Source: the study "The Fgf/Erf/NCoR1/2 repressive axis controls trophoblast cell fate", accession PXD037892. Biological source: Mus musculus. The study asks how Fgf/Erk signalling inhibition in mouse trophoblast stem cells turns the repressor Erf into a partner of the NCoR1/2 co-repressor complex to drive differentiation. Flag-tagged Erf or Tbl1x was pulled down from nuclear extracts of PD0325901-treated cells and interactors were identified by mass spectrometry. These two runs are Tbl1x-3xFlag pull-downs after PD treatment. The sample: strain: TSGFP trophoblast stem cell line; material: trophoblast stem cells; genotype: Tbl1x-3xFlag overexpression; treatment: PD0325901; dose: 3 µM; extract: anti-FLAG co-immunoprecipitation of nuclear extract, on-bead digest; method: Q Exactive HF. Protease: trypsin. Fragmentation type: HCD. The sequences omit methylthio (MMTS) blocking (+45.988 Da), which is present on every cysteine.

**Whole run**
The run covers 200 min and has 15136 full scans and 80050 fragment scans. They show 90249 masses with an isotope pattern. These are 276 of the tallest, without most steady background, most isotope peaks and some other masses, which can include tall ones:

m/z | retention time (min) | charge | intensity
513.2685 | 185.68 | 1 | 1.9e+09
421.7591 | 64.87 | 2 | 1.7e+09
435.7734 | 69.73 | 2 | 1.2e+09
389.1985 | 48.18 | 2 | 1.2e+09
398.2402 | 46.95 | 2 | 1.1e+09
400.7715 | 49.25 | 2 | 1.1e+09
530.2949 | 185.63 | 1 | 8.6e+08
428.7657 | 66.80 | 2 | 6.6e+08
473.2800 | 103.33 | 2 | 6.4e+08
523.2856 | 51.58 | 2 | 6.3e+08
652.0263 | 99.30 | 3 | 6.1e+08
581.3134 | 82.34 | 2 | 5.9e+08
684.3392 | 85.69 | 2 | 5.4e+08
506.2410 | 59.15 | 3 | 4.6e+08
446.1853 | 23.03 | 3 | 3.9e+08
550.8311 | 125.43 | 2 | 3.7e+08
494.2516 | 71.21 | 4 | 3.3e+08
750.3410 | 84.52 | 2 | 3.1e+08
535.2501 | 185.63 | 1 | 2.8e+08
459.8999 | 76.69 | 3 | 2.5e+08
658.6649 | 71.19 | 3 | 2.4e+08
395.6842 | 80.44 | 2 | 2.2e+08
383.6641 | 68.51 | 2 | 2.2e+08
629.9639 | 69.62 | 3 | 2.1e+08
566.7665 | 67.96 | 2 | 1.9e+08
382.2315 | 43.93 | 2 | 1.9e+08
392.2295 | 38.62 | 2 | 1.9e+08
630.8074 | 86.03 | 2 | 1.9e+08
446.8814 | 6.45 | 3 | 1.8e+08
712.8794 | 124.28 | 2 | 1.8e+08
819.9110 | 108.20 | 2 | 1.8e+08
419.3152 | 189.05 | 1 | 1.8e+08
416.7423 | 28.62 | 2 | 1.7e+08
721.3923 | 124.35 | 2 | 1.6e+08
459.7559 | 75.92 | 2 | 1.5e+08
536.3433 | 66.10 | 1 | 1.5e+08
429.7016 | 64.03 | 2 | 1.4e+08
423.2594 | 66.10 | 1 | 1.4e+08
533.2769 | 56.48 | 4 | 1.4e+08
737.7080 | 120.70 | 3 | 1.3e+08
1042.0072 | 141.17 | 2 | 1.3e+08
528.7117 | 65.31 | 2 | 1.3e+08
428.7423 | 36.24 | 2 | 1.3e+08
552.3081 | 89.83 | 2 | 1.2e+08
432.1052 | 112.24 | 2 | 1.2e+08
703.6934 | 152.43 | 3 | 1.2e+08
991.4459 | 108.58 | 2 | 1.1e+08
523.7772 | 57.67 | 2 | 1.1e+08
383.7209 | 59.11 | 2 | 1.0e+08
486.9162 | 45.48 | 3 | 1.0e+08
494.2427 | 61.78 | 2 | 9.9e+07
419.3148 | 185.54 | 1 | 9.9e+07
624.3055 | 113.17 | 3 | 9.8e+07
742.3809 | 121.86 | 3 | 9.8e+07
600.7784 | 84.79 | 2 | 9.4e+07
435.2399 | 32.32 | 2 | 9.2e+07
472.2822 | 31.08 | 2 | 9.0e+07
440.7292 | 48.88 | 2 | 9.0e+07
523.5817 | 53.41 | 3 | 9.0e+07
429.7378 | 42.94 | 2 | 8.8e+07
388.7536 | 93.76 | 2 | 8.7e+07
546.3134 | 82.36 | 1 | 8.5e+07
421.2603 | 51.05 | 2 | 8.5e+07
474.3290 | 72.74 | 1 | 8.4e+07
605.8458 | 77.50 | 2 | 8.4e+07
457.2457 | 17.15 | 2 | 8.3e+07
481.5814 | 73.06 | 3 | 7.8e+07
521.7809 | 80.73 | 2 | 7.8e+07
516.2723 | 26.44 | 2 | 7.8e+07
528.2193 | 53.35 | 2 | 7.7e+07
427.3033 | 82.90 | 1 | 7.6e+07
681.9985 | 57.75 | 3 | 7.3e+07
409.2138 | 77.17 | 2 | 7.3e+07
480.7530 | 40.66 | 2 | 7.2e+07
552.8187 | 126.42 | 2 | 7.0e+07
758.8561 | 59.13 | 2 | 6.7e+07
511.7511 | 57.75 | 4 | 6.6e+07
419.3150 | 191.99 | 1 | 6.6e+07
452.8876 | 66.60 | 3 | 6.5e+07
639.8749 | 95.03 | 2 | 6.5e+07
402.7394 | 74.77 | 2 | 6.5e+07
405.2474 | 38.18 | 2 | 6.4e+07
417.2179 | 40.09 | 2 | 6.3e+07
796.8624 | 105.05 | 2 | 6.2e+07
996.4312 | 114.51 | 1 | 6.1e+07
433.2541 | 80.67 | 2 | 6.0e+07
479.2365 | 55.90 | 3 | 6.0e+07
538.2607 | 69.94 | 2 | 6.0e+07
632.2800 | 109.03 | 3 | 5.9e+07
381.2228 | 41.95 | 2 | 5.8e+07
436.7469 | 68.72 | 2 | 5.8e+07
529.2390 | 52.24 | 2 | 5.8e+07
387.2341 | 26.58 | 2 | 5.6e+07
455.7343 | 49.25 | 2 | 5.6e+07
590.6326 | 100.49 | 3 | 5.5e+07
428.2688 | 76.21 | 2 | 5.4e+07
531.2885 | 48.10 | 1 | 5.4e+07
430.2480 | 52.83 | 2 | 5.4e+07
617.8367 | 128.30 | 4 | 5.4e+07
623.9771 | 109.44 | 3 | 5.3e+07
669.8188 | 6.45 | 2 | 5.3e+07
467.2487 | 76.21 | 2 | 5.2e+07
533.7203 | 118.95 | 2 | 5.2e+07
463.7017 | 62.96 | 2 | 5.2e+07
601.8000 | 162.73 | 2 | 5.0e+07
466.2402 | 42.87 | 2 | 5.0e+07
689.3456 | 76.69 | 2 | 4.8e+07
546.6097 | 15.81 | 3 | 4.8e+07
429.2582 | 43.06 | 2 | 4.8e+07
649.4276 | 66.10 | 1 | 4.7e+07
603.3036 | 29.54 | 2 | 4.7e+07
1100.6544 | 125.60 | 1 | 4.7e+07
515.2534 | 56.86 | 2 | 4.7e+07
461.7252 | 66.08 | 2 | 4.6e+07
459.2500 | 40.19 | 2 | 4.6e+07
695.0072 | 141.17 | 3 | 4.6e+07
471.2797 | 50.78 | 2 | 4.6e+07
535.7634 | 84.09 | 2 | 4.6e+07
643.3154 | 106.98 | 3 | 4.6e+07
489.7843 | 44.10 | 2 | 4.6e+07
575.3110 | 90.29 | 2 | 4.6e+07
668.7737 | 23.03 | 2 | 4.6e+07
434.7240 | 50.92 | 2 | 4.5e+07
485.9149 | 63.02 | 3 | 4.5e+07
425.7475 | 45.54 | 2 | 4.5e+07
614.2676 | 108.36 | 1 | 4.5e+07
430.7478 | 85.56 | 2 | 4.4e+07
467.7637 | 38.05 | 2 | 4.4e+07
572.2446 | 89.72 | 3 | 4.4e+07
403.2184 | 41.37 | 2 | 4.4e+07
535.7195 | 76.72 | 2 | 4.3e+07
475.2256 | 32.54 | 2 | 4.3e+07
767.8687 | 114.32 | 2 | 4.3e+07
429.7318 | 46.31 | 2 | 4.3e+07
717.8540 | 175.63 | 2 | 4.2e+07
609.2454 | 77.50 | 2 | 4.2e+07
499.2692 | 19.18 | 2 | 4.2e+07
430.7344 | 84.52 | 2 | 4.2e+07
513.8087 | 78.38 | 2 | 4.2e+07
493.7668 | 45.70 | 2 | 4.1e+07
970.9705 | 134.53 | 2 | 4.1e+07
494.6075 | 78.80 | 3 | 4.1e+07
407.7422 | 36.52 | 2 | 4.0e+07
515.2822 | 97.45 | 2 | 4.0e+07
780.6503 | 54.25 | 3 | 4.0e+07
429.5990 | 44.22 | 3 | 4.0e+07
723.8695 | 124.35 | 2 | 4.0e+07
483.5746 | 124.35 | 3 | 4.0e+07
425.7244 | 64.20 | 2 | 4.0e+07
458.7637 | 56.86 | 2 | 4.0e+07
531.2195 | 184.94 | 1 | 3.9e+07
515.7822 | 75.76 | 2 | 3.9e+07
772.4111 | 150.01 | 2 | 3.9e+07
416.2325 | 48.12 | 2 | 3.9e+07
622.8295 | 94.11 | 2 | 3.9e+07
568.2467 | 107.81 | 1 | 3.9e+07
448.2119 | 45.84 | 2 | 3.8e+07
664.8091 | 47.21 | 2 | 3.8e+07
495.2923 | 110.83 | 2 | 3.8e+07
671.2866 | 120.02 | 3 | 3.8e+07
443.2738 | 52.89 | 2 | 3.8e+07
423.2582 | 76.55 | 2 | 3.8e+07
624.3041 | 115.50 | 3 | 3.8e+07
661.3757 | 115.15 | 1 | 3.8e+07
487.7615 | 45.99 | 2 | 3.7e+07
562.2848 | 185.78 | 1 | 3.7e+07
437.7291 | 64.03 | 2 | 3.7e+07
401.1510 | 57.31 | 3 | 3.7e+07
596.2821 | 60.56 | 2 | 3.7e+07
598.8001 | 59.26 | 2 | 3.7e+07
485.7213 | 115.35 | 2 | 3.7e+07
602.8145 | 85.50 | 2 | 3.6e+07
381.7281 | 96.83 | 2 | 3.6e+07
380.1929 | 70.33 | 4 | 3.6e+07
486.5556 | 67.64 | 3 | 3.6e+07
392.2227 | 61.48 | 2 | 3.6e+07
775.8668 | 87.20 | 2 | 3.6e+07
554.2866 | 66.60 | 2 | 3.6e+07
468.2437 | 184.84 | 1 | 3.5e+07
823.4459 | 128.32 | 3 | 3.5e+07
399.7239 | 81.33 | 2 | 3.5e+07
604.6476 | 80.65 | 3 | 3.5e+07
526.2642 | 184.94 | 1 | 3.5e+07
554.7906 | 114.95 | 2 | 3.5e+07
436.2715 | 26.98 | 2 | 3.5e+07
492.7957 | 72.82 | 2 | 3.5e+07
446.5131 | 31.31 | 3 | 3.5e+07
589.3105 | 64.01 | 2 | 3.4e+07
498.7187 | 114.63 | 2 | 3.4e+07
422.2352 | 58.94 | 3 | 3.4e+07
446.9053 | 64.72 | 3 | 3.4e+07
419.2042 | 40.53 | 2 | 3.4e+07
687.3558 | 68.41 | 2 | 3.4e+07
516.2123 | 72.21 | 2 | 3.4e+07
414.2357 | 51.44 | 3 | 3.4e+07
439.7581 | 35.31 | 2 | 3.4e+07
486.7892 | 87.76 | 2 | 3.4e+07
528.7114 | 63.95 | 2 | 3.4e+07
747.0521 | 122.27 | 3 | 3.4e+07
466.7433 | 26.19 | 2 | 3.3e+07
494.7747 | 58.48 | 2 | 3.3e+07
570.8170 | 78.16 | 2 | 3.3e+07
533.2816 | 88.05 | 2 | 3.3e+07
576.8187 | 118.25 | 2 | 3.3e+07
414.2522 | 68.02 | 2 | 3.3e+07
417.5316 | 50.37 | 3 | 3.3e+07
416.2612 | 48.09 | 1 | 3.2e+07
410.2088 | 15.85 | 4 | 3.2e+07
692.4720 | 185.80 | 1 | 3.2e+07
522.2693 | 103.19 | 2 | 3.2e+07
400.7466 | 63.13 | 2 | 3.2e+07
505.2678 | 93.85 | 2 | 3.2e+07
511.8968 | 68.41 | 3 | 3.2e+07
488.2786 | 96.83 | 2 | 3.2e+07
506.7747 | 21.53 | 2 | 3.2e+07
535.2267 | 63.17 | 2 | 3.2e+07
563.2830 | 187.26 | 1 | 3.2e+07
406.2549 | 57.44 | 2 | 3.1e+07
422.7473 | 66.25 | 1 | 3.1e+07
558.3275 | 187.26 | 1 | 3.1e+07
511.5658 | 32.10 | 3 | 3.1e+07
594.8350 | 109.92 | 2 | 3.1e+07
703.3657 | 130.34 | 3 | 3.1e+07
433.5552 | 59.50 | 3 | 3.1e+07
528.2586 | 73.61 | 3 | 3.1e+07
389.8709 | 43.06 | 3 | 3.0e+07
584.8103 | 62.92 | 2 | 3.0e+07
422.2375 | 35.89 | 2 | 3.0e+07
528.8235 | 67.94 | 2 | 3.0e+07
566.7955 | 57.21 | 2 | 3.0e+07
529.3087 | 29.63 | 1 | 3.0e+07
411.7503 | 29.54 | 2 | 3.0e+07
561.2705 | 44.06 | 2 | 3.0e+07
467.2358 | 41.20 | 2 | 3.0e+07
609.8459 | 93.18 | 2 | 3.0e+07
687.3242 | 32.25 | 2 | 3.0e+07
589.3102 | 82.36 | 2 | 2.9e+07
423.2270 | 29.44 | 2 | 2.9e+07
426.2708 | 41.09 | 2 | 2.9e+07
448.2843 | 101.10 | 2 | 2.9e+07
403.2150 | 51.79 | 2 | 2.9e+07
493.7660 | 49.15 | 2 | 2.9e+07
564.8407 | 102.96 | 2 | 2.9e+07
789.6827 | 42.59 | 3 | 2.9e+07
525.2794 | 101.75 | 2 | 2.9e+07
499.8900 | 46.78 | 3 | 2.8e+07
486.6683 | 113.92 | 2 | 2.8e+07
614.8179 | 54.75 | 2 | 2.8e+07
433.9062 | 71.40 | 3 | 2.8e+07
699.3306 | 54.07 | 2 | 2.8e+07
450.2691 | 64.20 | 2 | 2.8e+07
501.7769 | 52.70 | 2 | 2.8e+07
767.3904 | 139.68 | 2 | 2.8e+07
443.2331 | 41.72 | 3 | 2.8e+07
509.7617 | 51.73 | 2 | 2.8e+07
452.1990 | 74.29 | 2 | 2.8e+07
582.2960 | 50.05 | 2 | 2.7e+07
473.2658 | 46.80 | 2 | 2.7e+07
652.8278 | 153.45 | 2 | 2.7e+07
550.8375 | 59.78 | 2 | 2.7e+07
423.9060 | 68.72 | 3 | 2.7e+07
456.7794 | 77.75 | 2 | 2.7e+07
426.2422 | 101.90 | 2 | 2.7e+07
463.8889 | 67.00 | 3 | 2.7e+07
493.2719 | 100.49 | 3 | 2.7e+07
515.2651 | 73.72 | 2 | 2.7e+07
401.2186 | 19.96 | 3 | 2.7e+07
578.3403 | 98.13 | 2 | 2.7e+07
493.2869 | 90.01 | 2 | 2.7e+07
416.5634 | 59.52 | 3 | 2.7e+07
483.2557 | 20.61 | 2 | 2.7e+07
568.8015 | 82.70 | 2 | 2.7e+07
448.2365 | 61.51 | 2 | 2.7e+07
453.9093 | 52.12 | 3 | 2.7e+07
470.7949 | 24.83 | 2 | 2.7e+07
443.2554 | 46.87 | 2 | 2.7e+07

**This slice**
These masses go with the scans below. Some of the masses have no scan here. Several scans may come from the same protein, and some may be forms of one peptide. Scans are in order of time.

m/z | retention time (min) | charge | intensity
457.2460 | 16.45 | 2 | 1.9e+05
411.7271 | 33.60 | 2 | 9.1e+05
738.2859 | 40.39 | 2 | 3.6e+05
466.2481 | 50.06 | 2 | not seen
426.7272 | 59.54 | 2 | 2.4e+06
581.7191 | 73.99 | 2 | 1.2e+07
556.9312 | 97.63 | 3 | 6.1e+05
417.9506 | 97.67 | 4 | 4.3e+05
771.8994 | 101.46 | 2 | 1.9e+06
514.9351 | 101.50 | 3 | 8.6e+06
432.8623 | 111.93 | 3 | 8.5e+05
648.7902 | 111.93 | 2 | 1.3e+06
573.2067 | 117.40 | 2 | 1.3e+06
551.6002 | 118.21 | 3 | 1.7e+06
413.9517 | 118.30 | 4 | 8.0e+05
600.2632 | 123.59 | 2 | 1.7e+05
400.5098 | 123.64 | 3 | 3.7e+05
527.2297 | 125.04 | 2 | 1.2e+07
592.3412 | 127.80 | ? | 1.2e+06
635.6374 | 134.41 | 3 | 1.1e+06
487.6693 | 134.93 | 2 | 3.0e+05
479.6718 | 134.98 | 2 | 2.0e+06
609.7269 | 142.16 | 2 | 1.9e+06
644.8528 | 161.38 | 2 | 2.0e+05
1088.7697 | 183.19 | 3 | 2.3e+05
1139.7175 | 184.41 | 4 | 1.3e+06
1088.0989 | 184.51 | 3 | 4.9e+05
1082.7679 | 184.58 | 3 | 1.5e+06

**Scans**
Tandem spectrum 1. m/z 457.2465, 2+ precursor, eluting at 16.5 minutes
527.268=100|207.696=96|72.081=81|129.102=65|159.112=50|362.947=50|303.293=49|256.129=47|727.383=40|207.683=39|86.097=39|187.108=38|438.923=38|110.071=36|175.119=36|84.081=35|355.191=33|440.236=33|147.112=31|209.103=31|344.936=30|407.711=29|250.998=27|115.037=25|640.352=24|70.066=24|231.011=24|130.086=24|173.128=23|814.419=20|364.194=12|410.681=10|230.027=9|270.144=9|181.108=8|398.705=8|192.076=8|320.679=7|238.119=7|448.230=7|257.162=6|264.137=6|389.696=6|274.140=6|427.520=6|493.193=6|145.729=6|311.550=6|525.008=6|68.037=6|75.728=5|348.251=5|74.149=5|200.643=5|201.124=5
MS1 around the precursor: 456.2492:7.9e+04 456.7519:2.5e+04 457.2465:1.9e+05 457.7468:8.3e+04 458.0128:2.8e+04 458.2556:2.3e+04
Annotated peaks: {"175.119": "y1", "440.236": "y4", "527.268": "y5", "264.137": "y5++", "640.352": "y6", "320.679": "y6++", "727.383": "y7", "364.194": "y7++", "814.419": "y8", "407.711": "y8++", "187.108": "b2", "274.140": "b3", "355.191": "y7-H2O++", "398.705": "y8-H2O++", "256.129": "b3-H2O", "159.112": "a2", "173.128": "internal-SL-CO", "181.108": "internal-AH-CO", "201.124": "internal-SL", "209.103": "internal-AH", "72.081": "imm. V", "86.097": "imm. L/I", "110.071": "imm. H"}
Candidate peptides:
* VSSLSGAHR [0.99]
Protein: DEAH (Asp-Glu-Ala-His) box polypeptide 37 (Dhx37, Q6NZL1)

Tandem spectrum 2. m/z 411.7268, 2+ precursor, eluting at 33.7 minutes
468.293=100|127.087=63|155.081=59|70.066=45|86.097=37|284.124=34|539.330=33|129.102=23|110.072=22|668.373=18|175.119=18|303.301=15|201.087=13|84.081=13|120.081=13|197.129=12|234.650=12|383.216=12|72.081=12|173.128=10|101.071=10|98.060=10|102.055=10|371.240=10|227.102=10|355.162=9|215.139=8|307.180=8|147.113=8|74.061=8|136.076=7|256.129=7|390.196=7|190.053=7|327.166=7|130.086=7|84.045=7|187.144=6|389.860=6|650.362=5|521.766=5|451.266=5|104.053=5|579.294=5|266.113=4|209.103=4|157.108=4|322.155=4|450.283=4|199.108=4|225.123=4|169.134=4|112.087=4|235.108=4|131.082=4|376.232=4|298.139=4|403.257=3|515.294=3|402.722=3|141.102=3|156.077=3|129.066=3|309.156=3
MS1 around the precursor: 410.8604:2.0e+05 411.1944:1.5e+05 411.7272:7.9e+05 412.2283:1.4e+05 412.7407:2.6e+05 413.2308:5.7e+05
Annotated peaks: {"175.119": "y1", "371.240": "y3", "468.293": "y4", "234.650": "y4++", "539.330": "y5", "668.373": "y6", "383.216": "y7++", "155.081": "b2", "284.124": "b3", "355.162": "b4", "157.108": "y1-H2O", "450.283": "y4-H2O", "451.266": "y4-NH3", "650.362": "y6-H2O", "266.113": "b3-H2O", "127.087": "a2", "256.129": "a3", "327.166": "a4", "402.722": "parent-H2O++", "169.134": "internal-PV-CO", "197.129": "internal-PV", "199.108": "internal-PE-CO", "201.087": "internal-EA", "227.102": "internal-PE", "298.139": "internal-PEA", "70.066": "imm. P", "72.081": "imm. V", "84.045": "imm. E-H2O", "102.055": "imm. E", "112.087": "imm. R-NH3"}
Candidate peptides:
* GPEAPPVR [0.99]
Protein: DEAH (Asp-Glu-Ala-His) box polypeptide 37 (Dhx37, Q6NZL1)

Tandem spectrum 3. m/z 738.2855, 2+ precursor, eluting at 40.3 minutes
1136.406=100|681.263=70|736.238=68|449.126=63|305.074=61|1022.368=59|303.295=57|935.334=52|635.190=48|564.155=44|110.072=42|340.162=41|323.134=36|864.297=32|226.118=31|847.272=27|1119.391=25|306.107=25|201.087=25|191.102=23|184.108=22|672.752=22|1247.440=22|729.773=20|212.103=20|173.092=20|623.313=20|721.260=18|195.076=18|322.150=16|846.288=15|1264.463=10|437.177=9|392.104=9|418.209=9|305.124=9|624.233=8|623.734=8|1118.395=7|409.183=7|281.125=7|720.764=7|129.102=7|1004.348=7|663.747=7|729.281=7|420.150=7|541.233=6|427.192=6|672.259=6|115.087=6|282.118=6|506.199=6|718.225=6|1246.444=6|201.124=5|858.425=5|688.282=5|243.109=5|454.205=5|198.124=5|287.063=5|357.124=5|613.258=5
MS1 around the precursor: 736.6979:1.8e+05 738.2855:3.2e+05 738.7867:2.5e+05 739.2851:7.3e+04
Annotated peaks: {"305.074": "y2", "392.104": "y3", "449.126": "y4", "564.155": "y5", "635.190": "y6", "736.238": "y7", "864.297": "y8", "935.334": "y9", "1022.368": "y10", "1136.406": "y11", "1264.463": "y12", "681.263": "y13++", "212.103": "b2", "340.162": "b3", "454.205": "b4", "541.233": "b5", "287.063": "y2-H2O", "718.225": "y7-H2O", "846.288": "y8-H2O", "847.272": "y8-NH3", "1004.348": "y10-H2O", "1118.395": "y11-H2O", "1119.391": "y11-NH3", "1246.444": "y12-H2O", "1247.440": "y12-NH3", "623.734": "y12-H2O++", "672.259": "y13-H2O++", "672.752": "y13-NH3++", "195.076": "b2-NH3", "322.150": "b3-H2O", "323.134": "b3-NH3", "437.177": "b4-NH3", "184.108": "a2", "729.281": "parent-H2O++", "729.773": "parent-NH3++", "173.092": "internal-TA", "198.124": "internal-PQ-CO", "226.118": "internal-PQ", "243.109": "internal-QN", "282.118": "internal-GSH", "427.192": "internal-PQNS", "110.072": "imm. H", "624.233": "y12-H2O++ isotope"}
Candidate peptides:
* NPQNSAQTADGSHC [0.99]
Protein: a variant or close relative of Splicing factor U2AF 35 kDa subunit (U2af1, Q9D883)

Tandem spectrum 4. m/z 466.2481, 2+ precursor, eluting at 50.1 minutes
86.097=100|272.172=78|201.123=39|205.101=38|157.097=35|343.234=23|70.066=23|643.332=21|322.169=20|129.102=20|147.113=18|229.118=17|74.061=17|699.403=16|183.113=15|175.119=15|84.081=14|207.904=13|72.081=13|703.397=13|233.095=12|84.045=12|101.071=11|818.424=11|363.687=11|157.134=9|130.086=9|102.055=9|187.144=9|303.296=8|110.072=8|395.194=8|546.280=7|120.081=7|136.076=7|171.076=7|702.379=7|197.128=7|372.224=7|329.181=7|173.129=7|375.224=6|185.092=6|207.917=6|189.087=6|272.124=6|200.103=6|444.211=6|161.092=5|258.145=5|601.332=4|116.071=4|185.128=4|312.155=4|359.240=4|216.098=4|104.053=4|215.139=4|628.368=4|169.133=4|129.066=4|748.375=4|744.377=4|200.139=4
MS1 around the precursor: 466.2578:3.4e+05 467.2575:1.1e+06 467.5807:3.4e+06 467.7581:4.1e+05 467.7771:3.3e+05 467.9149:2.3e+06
Annotated peaks: {"147.113": "y1", "343.234": "y3", "628.368": "y6", "699.403": "y7", "233.095": "b2", "129.102": "y1-H2O", "130.086": "y1-NH3", "74.061": "a1", "205.101": "a2", "70.066": "imm. P", "72.081": "imm. V", "84.045": "imm. E-H2O", "84.081": "imm. K-NH3", "102.055": "imm. E", "104.053": "imm. M"}
Candidate peptides:
* TMAEGVPVK [0.70]
Protein: Uncharacterized protein C15orf39 homolog (Q3TEI4), if the peptide is right

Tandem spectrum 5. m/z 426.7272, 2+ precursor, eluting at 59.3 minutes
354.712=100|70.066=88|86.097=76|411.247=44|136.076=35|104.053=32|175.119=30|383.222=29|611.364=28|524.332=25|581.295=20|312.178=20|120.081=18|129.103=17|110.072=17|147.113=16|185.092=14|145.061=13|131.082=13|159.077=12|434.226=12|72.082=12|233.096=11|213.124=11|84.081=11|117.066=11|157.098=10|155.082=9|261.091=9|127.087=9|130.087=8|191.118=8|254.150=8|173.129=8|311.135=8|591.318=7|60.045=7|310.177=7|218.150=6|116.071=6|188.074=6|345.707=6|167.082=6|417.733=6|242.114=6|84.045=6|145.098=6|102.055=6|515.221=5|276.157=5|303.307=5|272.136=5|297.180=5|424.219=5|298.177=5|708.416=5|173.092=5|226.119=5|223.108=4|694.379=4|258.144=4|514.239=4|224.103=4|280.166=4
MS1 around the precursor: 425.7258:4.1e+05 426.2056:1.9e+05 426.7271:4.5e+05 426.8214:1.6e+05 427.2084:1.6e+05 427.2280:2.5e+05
Annotated peaks: {"147.113": "y1", "276.157": "y2", "434.226": "y4", "581.295": "y5", "694.379": "y6", "159.077": "b2", "129.103": "y1-H2O", "130.087": "y1-NH3", "258.144": "y2-H2O", "254.150": "b3-H2O", "131.082": "a2", "60.045": "imm. S", "84.045": "imm. E-H2O", "84.081": "imm. K-NH3", "86.097": "imm. L/I", "102.055": "imm. E", "120.081": "imm. F"}
Candidate peptides:
* ASIFGTEK [0.90]
Protein: Splicing factor U2AF 35 kDa subunit (U2af1, Q9D883) (or a close relative)

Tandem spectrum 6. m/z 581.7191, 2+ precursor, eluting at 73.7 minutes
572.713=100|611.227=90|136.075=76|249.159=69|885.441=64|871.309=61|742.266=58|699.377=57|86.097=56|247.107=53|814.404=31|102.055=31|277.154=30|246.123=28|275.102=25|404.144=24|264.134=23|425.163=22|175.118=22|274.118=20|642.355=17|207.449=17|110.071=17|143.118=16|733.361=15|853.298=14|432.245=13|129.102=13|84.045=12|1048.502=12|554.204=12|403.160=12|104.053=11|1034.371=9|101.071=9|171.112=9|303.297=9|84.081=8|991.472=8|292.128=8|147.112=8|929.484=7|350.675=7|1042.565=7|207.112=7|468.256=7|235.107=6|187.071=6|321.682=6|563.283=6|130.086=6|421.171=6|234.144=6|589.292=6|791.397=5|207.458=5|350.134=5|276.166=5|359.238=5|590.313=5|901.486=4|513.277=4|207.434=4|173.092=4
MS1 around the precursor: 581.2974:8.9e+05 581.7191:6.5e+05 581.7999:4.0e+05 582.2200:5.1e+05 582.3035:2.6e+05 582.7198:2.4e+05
Annotated peaks: {"175.118": "y1", "276.166": "y2", "425.163": "y3", "554.204": "y4", "611.227": "y5", "742.266": "y6", "871.309": "y7", "1034.371": "y8", "292.128": "b2", "421.171": "b3", "853.298": "y7-H2O", "274.118": "b2-H2O", "275.102": "b2-NH3", "403.160": "b3-H2O", "404.144": "b3-NH3", "101.071": "a1", "264.134": "a2", "572.713": "parent-H2O++", "187.071": "internal-GE", "84.045": "imm. E-H2O", "102.055": "imm. E", "104.053": "imm. M", "136.075": "imm. Y"}
Candidate peptides:
* QYEMGECTR [0.99]
Protein: Splicing factor U2AF 35 kDa subunit (U2af1, Q9D883) (or a close relative)

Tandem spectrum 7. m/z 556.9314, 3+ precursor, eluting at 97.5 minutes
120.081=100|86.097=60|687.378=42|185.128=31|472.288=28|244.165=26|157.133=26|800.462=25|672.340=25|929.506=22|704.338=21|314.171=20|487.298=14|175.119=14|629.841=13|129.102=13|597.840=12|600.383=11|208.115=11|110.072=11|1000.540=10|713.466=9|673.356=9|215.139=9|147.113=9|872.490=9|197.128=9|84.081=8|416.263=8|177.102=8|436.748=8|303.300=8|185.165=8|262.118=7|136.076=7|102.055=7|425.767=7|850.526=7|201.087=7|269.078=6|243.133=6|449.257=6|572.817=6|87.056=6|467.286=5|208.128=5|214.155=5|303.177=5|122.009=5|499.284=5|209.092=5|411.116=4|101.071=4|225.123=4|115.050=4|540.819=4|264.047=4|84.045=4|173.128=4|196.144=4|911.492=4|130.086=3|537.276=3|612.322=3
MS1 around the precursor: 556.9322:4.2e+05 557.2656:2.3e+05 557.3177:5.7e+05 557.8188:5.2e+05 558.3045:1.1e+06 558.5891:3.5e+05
Annotated peaks: {"175.119": "y1", "472.288": "y4", "600.383": "y5", "713.466": "y6", "850.526": "y7", "425.767": "y7++", "499.284": "y8++", "572.817": "y9++", "629.841": "y10++", "704.338": "y11++", "115.050": "b2", "262.118": "b3", "411.116": "b4", "467.286": "y8-CH4SO++", "540.819": "y9-CH4SO++", "597.840": "y10-CH4SO++", "672.340": "y11-CH4SO++", "87.056": "a2", "84.081": "imm. K-NH3", "86.097": "imm. L/I", "110.072": "imm. H", "120.081": "imm. F"}
Candidate peptides:
* GGFCNFM(ox)HLKPISR [0.99]
Protein: Splicing factor U2AF 35 kDa subunit (U2af1, Q9D883)
Looks chimeric with: LAELEAALQR (2+, m/z 557.32): b2 185.128, y2 303.177, b3 314.171, y3 416.263, y4 487.298, y6 687.378, y7 800.462, y8 929.506, y9 1000.540

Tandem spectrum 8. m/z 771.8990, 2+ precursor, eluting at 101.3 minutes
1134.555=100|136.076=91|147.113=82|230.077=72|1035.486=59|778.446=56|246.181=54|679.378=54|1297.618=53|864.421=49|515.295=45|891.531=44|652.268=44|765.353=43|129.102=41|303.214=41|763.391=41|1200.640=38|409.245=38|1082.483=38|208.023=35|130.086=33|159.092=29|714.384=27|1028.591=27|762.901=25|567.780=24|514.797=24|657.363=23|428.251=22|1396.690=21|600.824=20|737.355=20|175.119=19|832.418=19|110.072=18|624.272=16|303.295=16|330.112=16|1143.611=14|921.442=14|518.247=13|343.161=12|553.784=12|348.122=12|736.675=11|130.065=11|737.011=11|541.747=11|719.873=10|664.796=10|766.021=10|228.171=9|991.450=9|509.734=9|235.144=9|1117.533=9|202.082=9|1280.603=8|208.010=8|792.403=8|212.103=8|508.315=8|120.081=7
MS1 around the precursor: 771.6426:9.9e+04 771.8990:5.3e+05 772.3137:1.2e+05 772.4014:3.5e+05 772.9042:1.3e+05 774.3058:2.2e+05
Annotated peaks: {"147.113": "y1", "246.181": "y2", "409.245": "y3", "508.315": "y4", "679.378": "y6", "778.446": "y7", "891.531": "y8", "1028.591": "y9", "514.797": "y9++", "1143.611": "y10", "1200.640": "y11", "600.824": "y11++", "657.363": "y12++", "714.384": "y13++", "230.077": "b2", "343.161": "b3", "652.268": "b6", "765.353": "b7", "864.421": "b8", "921.442": "b9", "1035.486": "b10", "518.247": "b10++", "1134.555": "b11", "567.780": "b11++", "1297.618": "b12", "1396.690": "b13", "129.102": "y1-H2O", "130.086": "y1-NH3", "228.171": "y2-H2O", "509.734": "b10-NH3++", "1117.533": "b11-NH3", "202.082": "a2", "624.272": "a6", "737.355": "a7", "762.901": "parent-H2O++", "763.391": "parent-NH3++", "110.072": "imm. H", "136.076": "imm. Y"}
Candidate peptides:
* DNLGDHLVGNVYVK [0.99]
Protein: Splicing factor U2AF 35 kDa subunit (U2af1, Q9D883) (or a close relative)

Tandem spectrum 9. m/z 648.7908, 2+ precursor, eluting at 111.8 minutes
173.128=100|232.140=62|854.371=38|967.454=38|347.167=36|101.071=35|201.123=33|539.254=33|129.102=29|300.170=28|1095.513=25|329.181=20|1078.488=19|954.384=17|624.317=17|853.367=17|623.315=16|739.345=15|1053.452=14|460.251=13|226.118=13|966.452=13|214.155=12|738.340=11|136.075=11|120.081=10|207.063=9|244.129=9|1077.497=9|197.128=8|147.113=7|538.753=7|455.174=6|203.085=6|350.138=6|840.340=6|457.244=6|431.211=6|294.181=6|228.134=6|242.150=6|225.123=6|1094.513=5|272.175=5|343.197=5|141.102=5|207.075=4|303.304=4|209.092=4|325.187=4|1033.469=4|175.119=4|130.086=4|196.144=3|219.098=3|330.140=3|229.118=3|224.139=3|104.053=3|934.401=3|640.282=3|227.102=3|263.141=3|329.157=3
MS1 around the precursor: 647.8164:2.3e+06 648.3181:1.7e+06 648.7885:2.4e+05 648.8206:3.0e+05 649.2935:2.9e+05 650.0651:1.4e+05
Annotated peaks: {"147.113": "y1", "294.181": "y2", "954.384": "y7", "1053.452": "y8", "244.129": "b2", "343.197": "b3", "457.244": "b4", "840.340": "b7", "129.102": "y1-H2O", "130.086": "y1-NH3", "226.118": "b2-H2O", "227.102": "b2-NH3", "325.187": "b3-H2O", "640.282": "parent-NH3++", "120.081": "imm. F", "136.075": "imm. Y"}
Candidate peptides:
* DKVNCSFYFK [0.90]
Protein: Splicing factor U2AF 35 kDa subunit (U2af1, Q9D883) (or a close relative)

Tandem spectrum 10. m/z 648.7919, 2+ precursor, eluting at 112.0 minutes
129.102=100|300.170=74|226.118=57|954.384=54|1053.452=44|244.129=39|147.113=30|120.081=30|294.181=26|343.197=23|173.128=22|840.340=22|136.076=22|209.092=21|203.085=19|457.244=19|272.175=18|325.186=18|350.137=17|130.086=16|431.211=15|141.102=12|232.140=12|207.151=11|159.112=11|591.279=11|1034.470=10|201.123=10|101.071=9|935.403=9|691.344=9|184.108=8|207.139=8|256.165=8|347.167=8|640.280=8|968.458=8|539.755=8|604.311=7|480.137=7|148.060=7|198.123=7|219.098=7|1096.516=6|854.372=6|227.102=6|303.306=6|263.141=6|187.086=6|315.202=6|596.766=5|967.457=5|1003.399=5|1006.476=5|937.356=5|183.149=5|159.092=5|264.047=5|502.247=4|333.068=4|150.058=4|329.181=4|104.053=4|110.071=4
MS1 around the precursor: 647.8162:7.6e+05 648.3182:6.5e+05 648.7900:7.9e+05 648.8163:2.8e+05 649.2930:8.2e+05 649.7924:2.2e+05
The same precursor as scan 9 and at about the same time. Shared peaks include scan 9's b2, b3, b4, b7, y1, y2, y7 and y8.
Annotated peaks: {"147.113": "y1", "294.181": "y2", "604.311": "y4", "691.344": "y5", "954.384": "y7", "1053.452": "y8", "591.279": "y9++", "244.129": "b2", "343.197": "b3", "457.244": "b4", "840.340": "b7", "1003.399": "b8", "129.102": "y1-H2O", "130.086": "y1-NH3", "937.356": "y7-NH3", "226.118": "b2-H2O", "227.102": "b2-NH3", "325.186": "b3-H2O", "315.202": "a3", "640.280": "parent-NH3++", "264.047": "internal-NC", "120.081": "imm. F", "136.076": "imm. Y"}
Candidate peptides:
* DKVNCSFYFK [0.99]
Protein: Splicing factor U2AF 35 kDa subunit (U2af1, Q9D883) (or a close relative)

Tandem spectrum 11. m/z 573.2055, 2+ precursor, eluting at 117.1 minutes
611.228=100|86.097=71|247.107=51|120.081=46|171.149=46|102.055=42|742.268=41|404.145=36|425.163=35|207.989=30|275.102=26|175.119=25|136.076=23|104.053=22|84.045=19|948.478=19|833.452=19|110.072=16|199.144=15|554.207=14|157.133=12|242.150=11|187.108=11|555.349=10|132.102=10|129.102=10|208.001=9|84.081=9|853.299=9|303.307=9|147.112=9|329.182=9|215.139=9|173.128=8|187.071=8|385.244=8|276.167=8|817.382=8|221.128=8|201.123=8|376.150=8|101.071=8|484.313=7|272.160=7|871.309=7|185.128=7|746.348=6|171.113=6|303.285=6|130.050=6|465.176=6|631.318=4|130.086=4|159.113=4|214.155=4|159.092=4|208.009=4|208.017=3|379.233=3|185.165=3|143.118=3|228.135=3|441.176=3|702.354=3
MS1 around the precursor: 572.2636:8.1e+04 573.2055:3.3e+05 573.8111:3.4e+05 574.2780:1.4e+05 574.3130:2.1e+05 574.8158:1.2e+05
Relative to scan 6, this peptide measures about 17.03 Da lighter. Shared peaks include scan 6's y1, y2, y3, y4, y5, y6 and y7. Moved by the same mass: scan 6's b2 to 275.102, b3 to 404.145.
Annotated peaks: {"175.119": "y1", "276.167": "y2", "425.163": "y3", "554.207": "y4", "611.228": "y5", "742.268": "y6", "871.309": "y7", "275.102": "b2", "404.145": "b3", "853.299": "y7-H2O", "84.045": "a1", "247.107": "a2", "376.150": "a3", "187.071": "internal-GE", "101.071": "imm. Q", "102.055": "imm. E", "104.053": "imm. M", "136.076": "imm. Y"}
Candidate peptides:
* (pyro)-QYEMGECTR [0.99]
Protein: Splicing factor U2AF 35 kDa subunit (U2af1, Q9D883) (or a close relative)

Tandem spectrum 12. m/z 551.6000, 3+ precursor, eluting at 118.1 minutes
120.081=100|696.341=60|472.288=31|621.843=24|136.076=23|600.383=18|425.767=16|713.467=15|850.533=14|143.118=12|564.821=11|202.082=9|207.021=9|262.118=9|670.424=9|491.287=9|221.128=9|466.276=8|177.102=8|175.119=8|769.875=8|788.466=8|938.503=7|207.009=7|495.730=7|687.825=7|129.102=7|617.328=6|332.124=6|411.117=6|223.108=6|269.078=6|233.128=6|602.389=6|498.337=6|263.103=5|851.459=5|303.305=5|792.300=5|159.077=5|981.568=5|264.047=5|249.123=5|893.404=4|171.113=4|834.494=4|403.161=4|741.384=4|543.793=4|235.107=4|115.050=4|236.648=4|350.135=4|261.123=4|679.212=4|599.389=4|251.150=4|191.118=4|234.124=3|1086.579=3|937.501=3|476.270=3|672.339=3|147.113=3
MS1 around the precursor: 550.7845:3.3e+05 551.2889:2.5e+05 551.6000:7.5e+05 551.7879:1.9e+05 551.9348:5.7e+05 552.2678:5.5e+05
Relative to scan 7, the neutral mass is about 15.99 Da lighter. The peaks in common include that scan's b3, b4, y1, y4, y5, y6, y7 and y7++. Shifted by that mass, divided by the ion's charge: that scan's y8++ to 491.287, y9++ to 564.821, y10++ to 621.843, y11++ to 696.341.
Annotated peaks: {"175.119": "y1", "472.288": "y4", "236.648": "y4++", "600.383": "y5", "713.467": "y6", "850.533": "y7", "425.767": "y7++", "981.568": "y8", "491.287": "y8++", "564.821": "y9++", "621.843": "y10++", "696.341": "y11++", "769.875": "y12++", "115.050": "b2", "262.118": "b3", "411.117": "b4", "687.825": "y11-NH3++", "234.124": "a3", "251.150": "internal-HL", "264.047": "internal-CN", "120.081": "imm. F"}
Candidate peptides:
* GGFCNFMHLKPISR [0.99]
Protein: Splicing factor U2AF 35 kDa subunit (U2af1, Q9D883)

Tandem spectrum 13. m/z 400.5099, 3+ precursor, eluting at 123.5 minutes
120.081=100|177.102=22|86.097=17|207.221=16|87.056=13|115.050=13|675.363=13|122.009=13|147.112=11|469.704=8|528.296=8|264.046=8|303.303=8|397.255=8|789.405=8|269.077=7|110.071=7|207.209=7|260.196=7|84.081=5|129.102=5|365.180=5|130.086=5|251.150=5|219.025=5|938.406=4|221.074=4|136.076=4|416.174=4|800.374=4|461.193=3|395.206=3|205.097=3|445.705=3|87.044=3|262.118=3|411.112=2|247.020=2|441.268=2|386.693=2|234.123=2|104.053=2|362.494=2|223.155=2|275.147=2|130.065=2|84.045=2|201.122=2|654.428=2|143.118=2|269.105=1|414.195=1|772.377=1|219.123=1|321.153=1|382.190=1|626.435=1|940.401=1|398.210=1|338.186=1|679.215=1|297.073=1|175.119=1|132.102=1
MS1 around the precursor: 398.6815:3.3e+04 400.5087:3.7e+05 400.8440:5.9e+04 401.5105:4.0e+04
Compared with scan 12, the neutral mass is about 453.27 Da lighter. Recurring here: scan 12's b2, b3 and b4. Moved by the same mass, divided by the ion's charge: that scan's y5 to 147.112 (y1 here), y6 to 260.196 (y2 here), y7 to 397.255 (y3 here), y8 to 528.296 (y4 here), y9++ to 338.186 (y5++ here).
Annotated peaks: {"147.112": "y1", "260.196": "y2", "397.255": "y3", "528.296": "y4", "675.363": "y5", "338.186": "y5++", "789.405": "y6", "395.206": "y6++", "938.406": "y7", "469.704": "y7++", "362.494": "y8+++", "115.050": "b2", "262.118": "b3", "411.112": "b4", "129.102": "y1-H2O", "130.086": "y1-NH3", "772.377": "y6-NH3", "386.693": "y6-NH3++", "461.193": "y7-NH3++", "87.056": "a2", "234.123": "a3", "177.102": "internal-GF-CO", "205.097": "internal-GF", "223.155": "internal-HL-CO", "251.150": "internal-HL", "264.046": "internal-CN", "269.077": "internal-FC-CO", "269.105": "internal-MH", "297.073": "internal-FC", "382.190": "internal-MHL", "416.174": "internal-FMH", "84.081": "imm. K-NH3", "86.097": "imm. L/I", "104.053": "imm. M", "110.071": "imm. H", "120.081": "imm. F"}
Candidate peptides:
* GGFCNFMHLK [0.99]
Protein: Splicing factor U2AF 35 kDa subunit (U2af1, Q9D883)

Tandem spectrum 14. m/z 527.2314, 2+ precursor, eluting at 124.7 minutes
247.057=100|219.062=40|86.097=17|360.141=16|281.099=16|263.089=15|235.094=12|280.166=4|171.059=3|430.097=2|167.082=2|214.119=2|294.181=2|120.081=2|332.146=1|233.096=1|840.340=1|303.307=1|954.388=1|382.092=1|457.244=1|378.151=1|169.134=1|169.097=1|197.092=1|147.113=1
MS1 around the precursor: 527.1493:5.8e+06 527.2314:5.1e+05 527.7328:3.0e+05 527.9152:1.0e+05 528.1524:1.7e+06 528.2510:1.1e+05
Relative to scan 9, the neutral mass is about 243.12 Da lighter. The peaks in common include that scan's y1, y2 and y7. Moved by the same mass: that scan's b4 to 214.119 (b2 here).
Annotated peaks: {"147.113": "y1", "294.181": "y2", "457.244": "y3", "840.340": "y6", "954.388": "y7", "214.119": "b2", "197.092": "b2-NH3", "120.081": "imm. F"}
Candidate peptides:
* VNCSFYFK [0.90]
Protein: Splicing factor U2AF 35 kDa subunit (U2af1, Q9D883) (or a close relative)

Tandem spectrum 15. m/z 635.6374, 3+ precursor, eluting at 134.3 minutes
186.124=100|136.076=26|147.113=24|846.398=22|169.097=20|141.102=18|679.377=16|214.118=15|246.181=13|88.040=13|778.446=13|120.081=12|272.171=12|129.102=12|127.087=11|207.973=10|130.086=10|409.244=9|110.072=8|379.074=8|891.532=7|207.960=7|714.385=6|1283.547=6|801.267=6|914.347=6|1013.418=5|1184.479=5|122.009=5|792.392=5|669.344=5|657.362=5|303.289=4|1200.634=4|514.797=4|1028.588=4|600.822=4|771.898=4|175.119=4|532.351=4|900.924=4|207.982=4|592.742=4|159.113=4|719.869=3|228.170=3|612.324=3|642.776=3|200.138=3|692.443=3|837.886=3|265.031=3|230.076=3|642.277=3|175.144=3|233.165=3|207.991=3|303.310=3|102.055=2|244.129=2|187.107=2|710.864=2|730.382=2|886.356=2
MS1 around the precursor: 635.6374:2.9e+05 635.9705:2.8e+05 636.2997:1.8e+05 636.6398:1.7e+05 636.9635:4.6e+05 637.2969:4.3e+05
Relative to scan 8, this peptide measures about 362.11 Da heavier. Recurring here: scan 8's y7, y8, y9, y9++, y11, y11++, y12++ and y13++. Moved by the same mass: that scan's b9 to 1283.547 (b12 here).
Annotated peaks: {"147.113": "y1", "246.181": "y2", "409.244": "y3", "679.377": "y6", "778.446": "y7", "891.532": "y8", "1028.588": "y9", "514.797": "y9++", "1200.634": "y11", "600.822": "y11++", "657.362": "y12++", "714.385": "y13++", "771.898": "y14++", "846.398": "y15++", "214.118": "b2", "1283.547": "b12", "642.277": "b12++", "129.102": "y1-H2O", "130.086": "y1-NH3", "228.170": "y2-H2O", "837.886": "y15-NH3++", "186.124": "a2", "230.076": "internal-DN", "265.031": "internal-CD", "379.074": "internal-CDN", "88.040": "imm. D", "110.072": "imm. H", "136.076": "imm. Y", "642.776": "b12++ isotope"}
Candidate peptides:
* NVCDNLGDHLVGNVYVK [0.99]
Protein: Splicing factor U2AF 35 kDa subunit (U2af1, Q9D883) (or a close relative)

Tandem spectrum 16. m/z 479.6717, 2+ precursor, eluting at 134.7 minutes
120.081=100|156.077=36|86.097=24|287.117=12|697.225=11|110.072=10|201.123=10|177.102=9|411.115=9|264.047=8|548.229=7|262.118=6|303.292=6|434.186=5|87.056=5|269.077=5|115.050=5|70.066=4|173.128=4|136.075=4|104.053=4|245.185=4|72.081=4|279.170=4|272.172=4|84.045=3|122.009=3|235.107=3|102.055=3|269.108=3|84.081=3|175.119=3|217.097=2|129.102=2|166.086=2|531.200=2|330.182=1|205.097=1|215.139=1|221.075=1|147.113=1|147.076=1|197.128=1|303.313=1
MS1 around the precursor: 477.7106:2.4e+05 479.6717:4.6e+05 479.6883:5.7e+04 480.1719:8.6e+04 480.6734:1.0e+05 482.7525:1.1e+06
Compared with scan 13, this peptide measures about 241.18 Da lighter. The peaks in common include that scan's b2, b3 and b4. Shifted by that mass: that scan's y3 to 156.077 (y1 here), y4 to 287.117 (y2 here), y5 to 434.186 (y3 here), y6 to 548.229 (y4 here), y7 to 697.225 (y5 here).
Annotated peaks: {"156.077": "y1", "287.117": "y2", "434.186": "y3", "548.229": "y4", "697.225": "y5", "115.050": "b2", "262.118": "b3", "411.115": "b4", "269.108": "y2-H2O", "531.200": "y4-NH3", "87.056": "a2", "177.102": "internal-GF-CO", "205.097": "internal-GF", "264.047": "internal-CN", "104.053": "imm. M", "110.072": "imm. H", "120.081": "imm. F"}
Candidate peptides:
* GGFCNFMH [0.99]
Protein: Splicing factor U2AF 35 kDa subunit (U2af1, Q9D883) (or a close relative)

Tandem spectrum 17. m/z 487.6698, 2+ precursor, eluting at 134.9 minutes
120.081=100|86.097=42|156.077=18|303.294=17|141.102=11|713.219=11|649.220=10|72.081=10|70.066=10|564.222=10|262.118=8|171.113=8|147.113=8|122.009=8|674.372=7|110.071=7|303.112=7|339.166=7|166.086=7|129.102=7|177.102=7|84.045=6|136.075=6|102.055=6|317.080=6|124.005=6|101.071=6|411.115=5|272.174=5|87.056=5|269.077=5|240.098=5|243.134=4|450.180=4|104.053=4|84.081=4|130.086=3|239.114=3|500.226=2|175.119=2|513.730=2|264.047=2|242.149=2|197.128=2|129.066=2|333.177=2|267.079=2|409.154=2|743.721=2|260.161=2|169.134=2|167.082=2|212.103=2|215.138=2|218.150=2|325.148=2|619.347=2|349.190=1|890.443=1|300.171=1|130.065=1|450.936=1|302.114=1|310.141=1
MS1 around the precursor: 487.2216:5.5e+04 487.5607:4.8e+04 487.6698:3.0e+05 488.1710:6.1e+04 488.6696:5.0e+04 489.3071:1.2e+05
Compared with scan 16, this peptide measures about 16.00 Da heavier. Recurring here: that scan's b3, b4 and y1. Shifted by that mass: that scan's y2 to 303.112, y3 to 450.180, y4 to 564.222, y5 to 713.219.
Annotated peaks: {"156.077": "y1", "303.112": "y2", "450.180": "y3", "564.222": "y4", "713.219": "y5", "262.118": "b3", "411.115": "b4", "239.114": "y2-CH4SO", "500.226": "y4-CH4SO", "649.220": "y5-CH4SO", "87.056": "a2", "264.047": "internal-CN", "409.154": "internal-NFM(ox)", "104.053": "imm. M", "110.071": "imm. H", "120.081": "imm. F"}
Candidate peptides:
* GGFCNFM(ox)H [0.99]
Protein: Splicing factor U2AF 35 kDa subunit (U2af1, Q9D883) (or a close relative)

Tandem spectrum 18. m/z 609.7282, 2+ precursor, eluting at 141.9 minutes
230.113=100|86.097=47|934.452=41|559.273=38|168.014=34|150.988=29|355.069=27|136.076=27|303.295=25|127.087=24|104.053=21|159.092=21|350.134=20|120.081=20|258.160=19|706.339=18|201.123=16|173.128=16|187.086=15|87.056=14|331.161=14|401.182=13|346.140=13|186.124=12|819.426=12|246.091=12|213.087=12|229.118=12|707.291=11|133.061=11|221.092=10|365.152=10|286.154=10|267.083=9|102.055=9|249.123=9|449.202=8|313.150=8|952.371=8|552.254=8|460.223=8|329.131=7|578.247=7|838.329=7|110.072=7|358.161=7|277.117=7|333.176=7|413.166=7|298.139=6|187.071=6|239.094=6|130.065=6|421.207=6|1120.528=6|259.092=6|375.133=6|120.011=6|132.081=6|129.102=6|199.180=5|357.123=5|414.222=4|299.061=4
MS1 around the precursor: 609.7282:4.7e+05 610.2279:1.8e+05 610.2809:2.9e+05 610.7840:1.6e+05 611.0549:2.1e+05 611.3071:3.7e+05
Annotated peaks: {"168.014": "y1", "267.083": "y2", "221.092": "b2", "350.134": "b3", "449.202": "b4", "578.247": "b5", "707.291": "b6", "838.329": "b7", "952.371": "b8", "421.207": "a4", "87.056": "imm. N", "102.055": "imm. E", "104.053": "imm. M", "136.076": "imm. Y"}
Candidate peptides:
* YGEVEEMNVC [0.99]
Protein: Splicing factor U2AF 35 kDa subunit (U2af1, Q9D883)

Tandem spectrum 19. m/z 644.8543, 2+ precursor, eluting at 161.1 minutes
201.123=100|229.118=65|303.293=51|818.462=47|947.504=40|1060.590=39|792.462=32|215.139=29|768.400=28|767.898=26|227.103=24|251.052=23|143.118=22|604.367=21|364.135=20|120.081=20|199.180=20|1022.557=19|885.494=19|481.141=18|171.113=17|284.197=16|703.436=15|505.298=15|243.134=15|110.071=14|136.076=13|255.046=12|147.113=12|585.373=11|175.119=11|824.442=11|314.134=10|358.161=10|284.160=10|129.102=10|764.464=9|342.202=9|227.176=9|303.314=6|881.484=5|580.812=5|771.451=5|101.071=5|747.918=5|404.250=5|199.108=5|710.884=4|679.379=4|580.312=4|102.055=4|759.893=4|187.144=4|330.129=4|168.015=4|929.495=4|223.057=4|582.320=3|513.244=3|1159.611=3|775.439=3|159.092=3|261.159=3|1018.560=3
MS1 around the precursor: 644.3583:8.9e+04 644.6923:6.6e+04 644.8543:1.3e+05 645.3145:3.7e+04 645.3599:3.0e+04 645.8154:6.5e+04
Annotated peaks: {"147.113": "y1", "404.250": "y4", "505.298": "y5", "604.367": "y6", "703.436": "y7", "818.462": "y8", "947.504": "y9", "1060.590": "y10", "229.118": "b2", "342.202": "b3", "129.102": "y1-H2O", "929.495": "y9-H2O", "201.123": "a2", "358.161": "internal-LED", "102.055": "imm. E"}
Candidate peptides:
* DILEDVVTSAVK [0.99]
Protein: Brefeldin A-inhibited guanine nucleotide-exchange protein 2 (Arfgef2, A2A5R2)

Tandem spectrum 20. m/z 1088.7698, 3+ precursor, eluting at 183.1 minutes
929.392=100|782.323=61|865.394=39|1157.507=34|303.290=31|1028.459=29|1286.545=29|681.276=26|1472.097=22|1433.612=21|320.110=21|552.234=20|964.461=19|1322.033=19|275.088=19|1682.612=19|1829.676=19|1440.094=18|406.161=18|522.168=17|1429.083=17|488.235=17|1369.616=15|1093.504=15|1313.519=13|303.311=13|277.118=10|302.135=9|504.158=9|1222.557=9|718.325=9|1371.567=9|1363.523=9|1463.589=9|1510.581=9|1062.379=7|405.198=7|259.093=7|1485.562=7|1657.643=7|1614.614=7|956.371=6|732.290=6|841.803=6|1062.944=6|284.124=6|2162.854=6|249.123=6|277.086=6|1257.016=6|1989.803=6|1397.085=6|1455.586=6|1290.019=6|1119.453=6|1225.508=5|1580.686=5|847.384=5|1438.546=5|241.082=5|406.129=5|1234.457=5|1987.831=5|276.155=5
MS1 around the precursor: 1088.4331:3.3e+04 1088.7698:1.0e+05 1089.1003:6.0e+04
Annotated peaks: {"276.155": "y2", "405.198": "y3", "552.234": "y4", "681.276": "y5", "782.323": "y6", "929.392": "y7", "1028.459": "y8", "1157.507": "y9", "1286.545": "y10", "1433.612": "y11", "1580.686": "y12", "1987.831": "y15", "1062.944": "y16++", "1257.016": "y19++", "1472.097": "y23++", "320.110": "b3", "522.168": "b5", "1438.546": "b12", "1682.612": "b14", "841.803": "b14++", "1829.676": "b15", "488.235": "y4-CH4SO", "718.325": "y6-CH4SO", "865.394": "y7-CH4SO", "964.461": "y8-CH4SO", "1093.504": "y9-CH4SO", "1369.616": "y11-CH4SO", "1440.094": "y23-CH4SO++", "1463.589": "y23-NH3++", "504.158": "b5-H2O", "1485.562": "b24-NH3++", "241.082": "internal-EE-H2O", "249.123": "internal-FT", "259.093": "internal-EE", "277.086": "internal-EM(ox)", "277.118": "internal-EF", "284.124": "internal-VSD-H2O", "302.135": "internal-VSD", "406.129": "internal-EM(ox)E", "406.161": "internal-FEE"}
Candidate peptides:
* CAVSDVEMQEHYDEFFEEVFTEM(ox)EEK via the M+2 peak [0.99]
Protein: Splicing factor U2AF 35 kDa subunit (U2af1, Q9D883)

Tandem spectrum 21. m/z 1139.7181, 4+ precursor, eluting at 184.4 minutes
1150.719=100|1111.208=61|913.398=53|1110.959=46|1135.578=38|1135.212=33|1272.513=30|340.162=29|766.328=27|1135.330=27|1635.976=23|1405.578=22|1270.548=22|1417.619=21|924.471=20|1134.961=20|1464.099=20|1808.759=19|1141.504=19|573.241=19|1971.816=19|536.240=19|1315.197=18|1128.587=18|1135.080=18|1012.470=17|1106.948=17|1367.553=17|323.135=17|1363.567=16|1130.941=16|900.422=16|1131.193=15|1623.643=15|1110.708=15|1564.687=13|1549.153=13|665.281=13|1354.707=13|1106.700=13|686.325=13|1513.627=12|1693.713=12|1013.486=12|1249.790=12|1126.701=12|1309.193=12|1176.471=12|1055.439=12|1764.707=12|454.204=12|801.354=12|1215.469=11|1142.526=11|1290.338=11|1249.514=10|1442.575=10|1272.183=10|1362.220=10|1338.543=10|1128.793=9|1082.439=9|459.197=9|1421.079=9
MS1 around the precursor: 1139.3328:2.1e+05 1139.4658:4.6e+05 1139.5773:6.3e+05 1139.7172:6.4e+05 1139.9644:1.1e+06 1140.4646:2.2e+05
Annotated peaks: {"536.240": "y4", "665.281": "y5", "766.328": "y6", "913.398": "y7", "1012.470": "y8", "1141.504": "y9", "1270.548": "y10", "1417.619": "y11", "1564.687": "y12", "1808.759": "y14", "1971.816": "y15", "1464.099": "y23++", "1513.627": "y24++", "1549.153": "y25++", "1623.643": "y26++", "1176.471": "y29+++", "1272.183": "y32+++", "1338.543": "y34+++", "1367.553": "y35+++", "1405.578": "y36+++", "1110.708": "y38++++", "340.162": "b3", "454.204": "b4", "1110.959": "y17-NH3++", "323.135": "b3-NH3", "1134.961": "parent-NH3++++", "1135.212": "parent-NH3++++ isotope", "1272.513": "y32+++ isotope"}
Candidate peptides:
* NPQNSAQTADGSHCAVSDVEMQEHYDEFFEEVFTEMEEK via the M+2 peak [0.95]
Protein: a variant or close relative of Splicing factor U2AF 35 kDa subunit (U2af1, Q9D883)

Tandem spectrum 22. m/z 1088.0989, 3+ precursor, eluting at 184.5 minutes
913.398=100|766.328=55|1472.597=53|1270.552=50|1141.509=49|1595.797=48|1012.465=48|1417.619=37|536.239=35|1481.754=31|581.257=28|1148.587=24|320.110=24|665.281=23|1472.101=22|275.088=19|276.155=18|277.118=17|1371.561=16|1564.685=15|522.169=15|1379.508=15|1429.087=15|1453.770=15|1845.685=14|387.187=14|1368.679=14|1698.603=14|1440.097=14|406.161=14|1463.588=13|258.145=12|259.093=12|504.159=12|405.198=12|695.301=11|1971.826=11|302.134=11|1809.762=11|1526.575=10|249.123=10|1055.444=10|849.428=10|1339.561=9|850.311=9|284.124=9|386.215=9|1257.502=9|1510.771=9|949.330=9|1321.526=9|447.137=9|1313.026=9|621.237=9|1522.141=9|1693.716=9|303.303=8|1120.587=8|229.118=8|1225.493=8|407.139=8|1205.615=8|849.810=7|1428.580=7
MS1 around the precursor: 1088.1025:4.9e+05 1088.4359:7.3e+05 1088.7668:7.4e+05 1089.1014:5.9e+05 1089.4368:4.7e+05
Annotated peaks: {"276.155": "y2", "405.198": "y3", "536.239": "y4", "665.281": "y5", "766.328": "y6", "913.398": "y7", "1012.465": "y8", "1141.509": "y9", "1270.552": "y10", "1417.619": "y11", "1564.685": "y12", "1693.716": "y13", "1971.826": "y15", "1321.526": "y20++", "1428.580": "y22++", "1472.101": "y23++", "320.110": "b3", "407.139": "b4", "522.169": "b5", "621.237": "b6", "1698.603": "b14", "849.810": "b14++", "1845.685": "b15", "258.145": "y2-H2O", "387.187": "y3-H2O", "1313.026": "y20-NH3++", "1440.097": "y23-CH4SO++", "1463.588": "y23-NH3++", "504.159": "b5-H2O", "229.118": "internal-VE", "249.123": "internal-FT", "259.093": "internal-EE", "277.118": "internal-EF", "284.124": "internal-VSD-H2O", "302.134": "internal-VSD", "406.161": "internal-FEE", "850.311": "b14++ isotope", "1429.087": "y22++ isotope", "1472.597": "y23++ isotope"}
Candidate peptides:
* CAVSDVEM(ox)QEHYDEFFEEVFTEMEEK [0.99]
Protein: Splicing factor U2AF 35 kDa subunit (U2af1, Q9D883)

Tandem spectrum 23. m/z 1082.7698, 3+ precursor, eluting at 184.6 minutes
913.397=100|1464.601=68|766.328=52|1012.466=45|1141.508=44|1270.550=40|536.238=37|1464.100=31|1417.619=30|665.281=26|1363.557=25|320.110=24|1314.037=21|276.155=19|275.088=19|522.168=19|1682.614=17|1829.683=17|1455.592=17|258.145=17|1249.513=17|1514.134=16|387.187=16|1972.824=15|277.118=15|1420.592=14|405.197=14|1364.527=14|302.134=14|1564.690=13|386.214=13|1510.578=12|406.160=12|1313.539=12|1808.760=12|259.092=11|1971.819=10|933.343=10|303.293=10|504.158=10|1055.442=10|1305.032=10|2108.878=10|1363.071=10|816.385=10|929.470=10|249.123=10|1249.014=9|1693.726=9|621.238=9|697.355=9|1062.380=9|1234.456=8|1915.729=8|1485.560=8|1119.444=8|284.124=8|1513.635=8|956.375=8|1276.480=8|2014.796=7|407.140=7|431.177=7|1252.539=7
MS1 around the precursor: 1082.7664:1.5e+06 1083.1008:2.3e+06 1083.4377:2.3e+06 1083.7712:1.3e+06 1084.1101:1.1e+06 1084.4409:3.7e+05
Compared with scan 22, this peptide measures about 15.99 Da lighter. Recurring here: scan 22's y7, y8, y9, y10, y11, y12, y13 and y15. Moved by the same mass, divided by the ion's charge: that scan's b14 to 1682.614, b15 to 1829.683, y20++ to 1313.539, y22++ to 1420.592, y23++ to 1464.100.
Annotated peaks: {"276.155": "y2", "405.197": "y3", "536.238": "y4", "665.281": "y5", "766.328": "y6", "913.397": "y7", "1012.466": "y8", "1141.508": "y9", "1270.550": "y10", "1417.619": "y11", "1564.690": "y12", "1693.726": "y13", "1808.760": "y14", "1971.819": "y15", "2108.878": "y16", "1249.014": "y19++", "1313.539": "y20++", "1363.071": "y21++", "1420.592": "y22++", "1464.100": "y23++", "1513.635": "y24++", "320.110": "b3", "407.140": "b4", "522.168": "b5", "621.238": "b6", "1682.614": "b14", "1829.683": "b15", "258.145": "y2-H2O", "387.187": "y3-H2O", "1252.539": "y10-H2O", "1305.032": "y20-NH3++", "1455.592": "y23-NH3++", "504.158": "b5-H2O", "249.123": "internal-FT", "259.092": "internal-EE", "277.118": "internal-EF", "284.124": "internal-VSD-H2O", "302.134": "internal-VSD", "406.160": "internal-FEE", "431.177": "internal-SDVE", "1249.513": "y19++ isotope", "1314.037": "y20++ isotope", "1464.601": "y23++ isotope", "1514.134": "y24++ isotope", "1972.824": "y15 isotope"}
Candidate peptides:
* CAVSDVEMQEHYDEFFEEVFTEMEEK [0.99]
Protein: Splicing factor U2AF 35 kDa subunit (U2af1, Q9D883)

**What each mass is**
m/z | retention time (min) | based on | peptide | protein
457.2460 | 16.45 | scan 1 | VSSLSGAHR | Dhx37
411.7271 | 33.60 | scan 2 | GPEAPPVR | Dhx37
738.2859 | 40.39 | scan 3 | NPQNSAQTADGSHC | a variant or close relative of U2af1
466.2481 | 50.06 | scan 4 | TMAEGVPVK (uncertain) | Uncharacterized protein C15orf39 homolog (Q3TEI4), if the peptide is right
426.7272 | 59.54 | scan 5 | ASIFGTEK | U2af1 (or a close relative)
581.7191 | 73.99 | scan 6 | QYEMGECTR | U2af1 (or a close relative)
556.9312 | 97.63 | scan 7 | GGFCNFM(ox)HLKPISR | U2af1
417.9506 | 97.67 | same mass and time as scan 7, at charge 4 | GGFCNFM(ox)HLKPISR | U2af1
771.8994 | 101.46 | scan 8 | DNLGDHLVGNVYVK | U2af1 (or a close relative)
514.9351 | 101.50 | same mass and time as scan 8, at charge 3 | DNLGDHLVGNVYVK | U2af1 (or a close relative)
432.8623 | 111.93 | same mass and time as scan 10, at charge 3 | DKVNCSFYFK | U2af1 (or a close relative)
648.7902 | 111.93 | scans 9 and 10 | DKVNCSFYFK | U2af1 (or a close relative)
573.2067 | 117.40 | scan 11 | (pyro)-QYEMGECTR | U2af1 (or a close relative)
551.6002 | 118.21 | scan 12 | GGFCNFMHLKPISR | U2af1
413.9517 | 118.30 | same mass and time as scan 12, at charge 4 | GGFCNFMHLKPISR | U2af1
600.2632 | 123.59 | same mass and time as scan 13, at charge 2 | GGFCNFMHLK | U2af1
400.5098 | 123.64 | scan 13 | GGFCNFMHLK | U2af1
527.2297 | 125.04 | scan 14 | VNCSFYFK | U2af1 (or a close relative)
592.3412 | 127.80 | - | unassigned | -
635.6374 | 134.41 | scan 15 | NVCDNLGDHLVGNVYVK | U2af1 (or a close relative)
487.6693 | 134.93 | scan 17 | GGFCNFM(ox)H | U2af1 (or a close relative)
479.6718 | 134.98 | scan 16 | GGFCNFMH | U2af1 (or a close relative)
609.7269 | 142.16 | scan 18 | YGEVEEMNVC | U2af1
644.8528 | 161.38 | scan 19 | DILEDVVTSAVK | Arfgef2
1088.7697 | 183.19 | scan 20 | CAVSDVEMQEHYDEFFEEVFTEM(ox)EEK via the M+2 peak | U2af1
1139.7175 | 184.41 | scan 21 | NPQNSAQTADGSHCAVSDVEMQEHYDEFFEEVFTEMEEK via the M+2 peak | a variant or close relative of U2af1
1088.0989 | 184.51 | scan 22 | CAVSDVEM(ox)QEHYDEFFEEVFTEMEEK | U2af1
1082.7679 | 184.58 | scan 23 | CAVSDVEMQEHYDEFFEEVFTEMEEK | U2af1

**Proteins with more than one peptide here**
- Scans 1 and 2: 2 peptides of DEAH (Asp-Glu-Ala-His) box polypeptide 37 (Dhx37, Q6NZL1). These scans cover residues 23-30 and 143-151 of its 1150 residues.
- Scans 3, 5, 6, 7, 8, 9, 10, 11, 12, 13, 14, 15, 16, 17, 18, 20, 21, 22 and 23: 13 peptides of Splicing factor U2AF 35 kDa subunit (U2af1, Q9D883) or of its close relatives.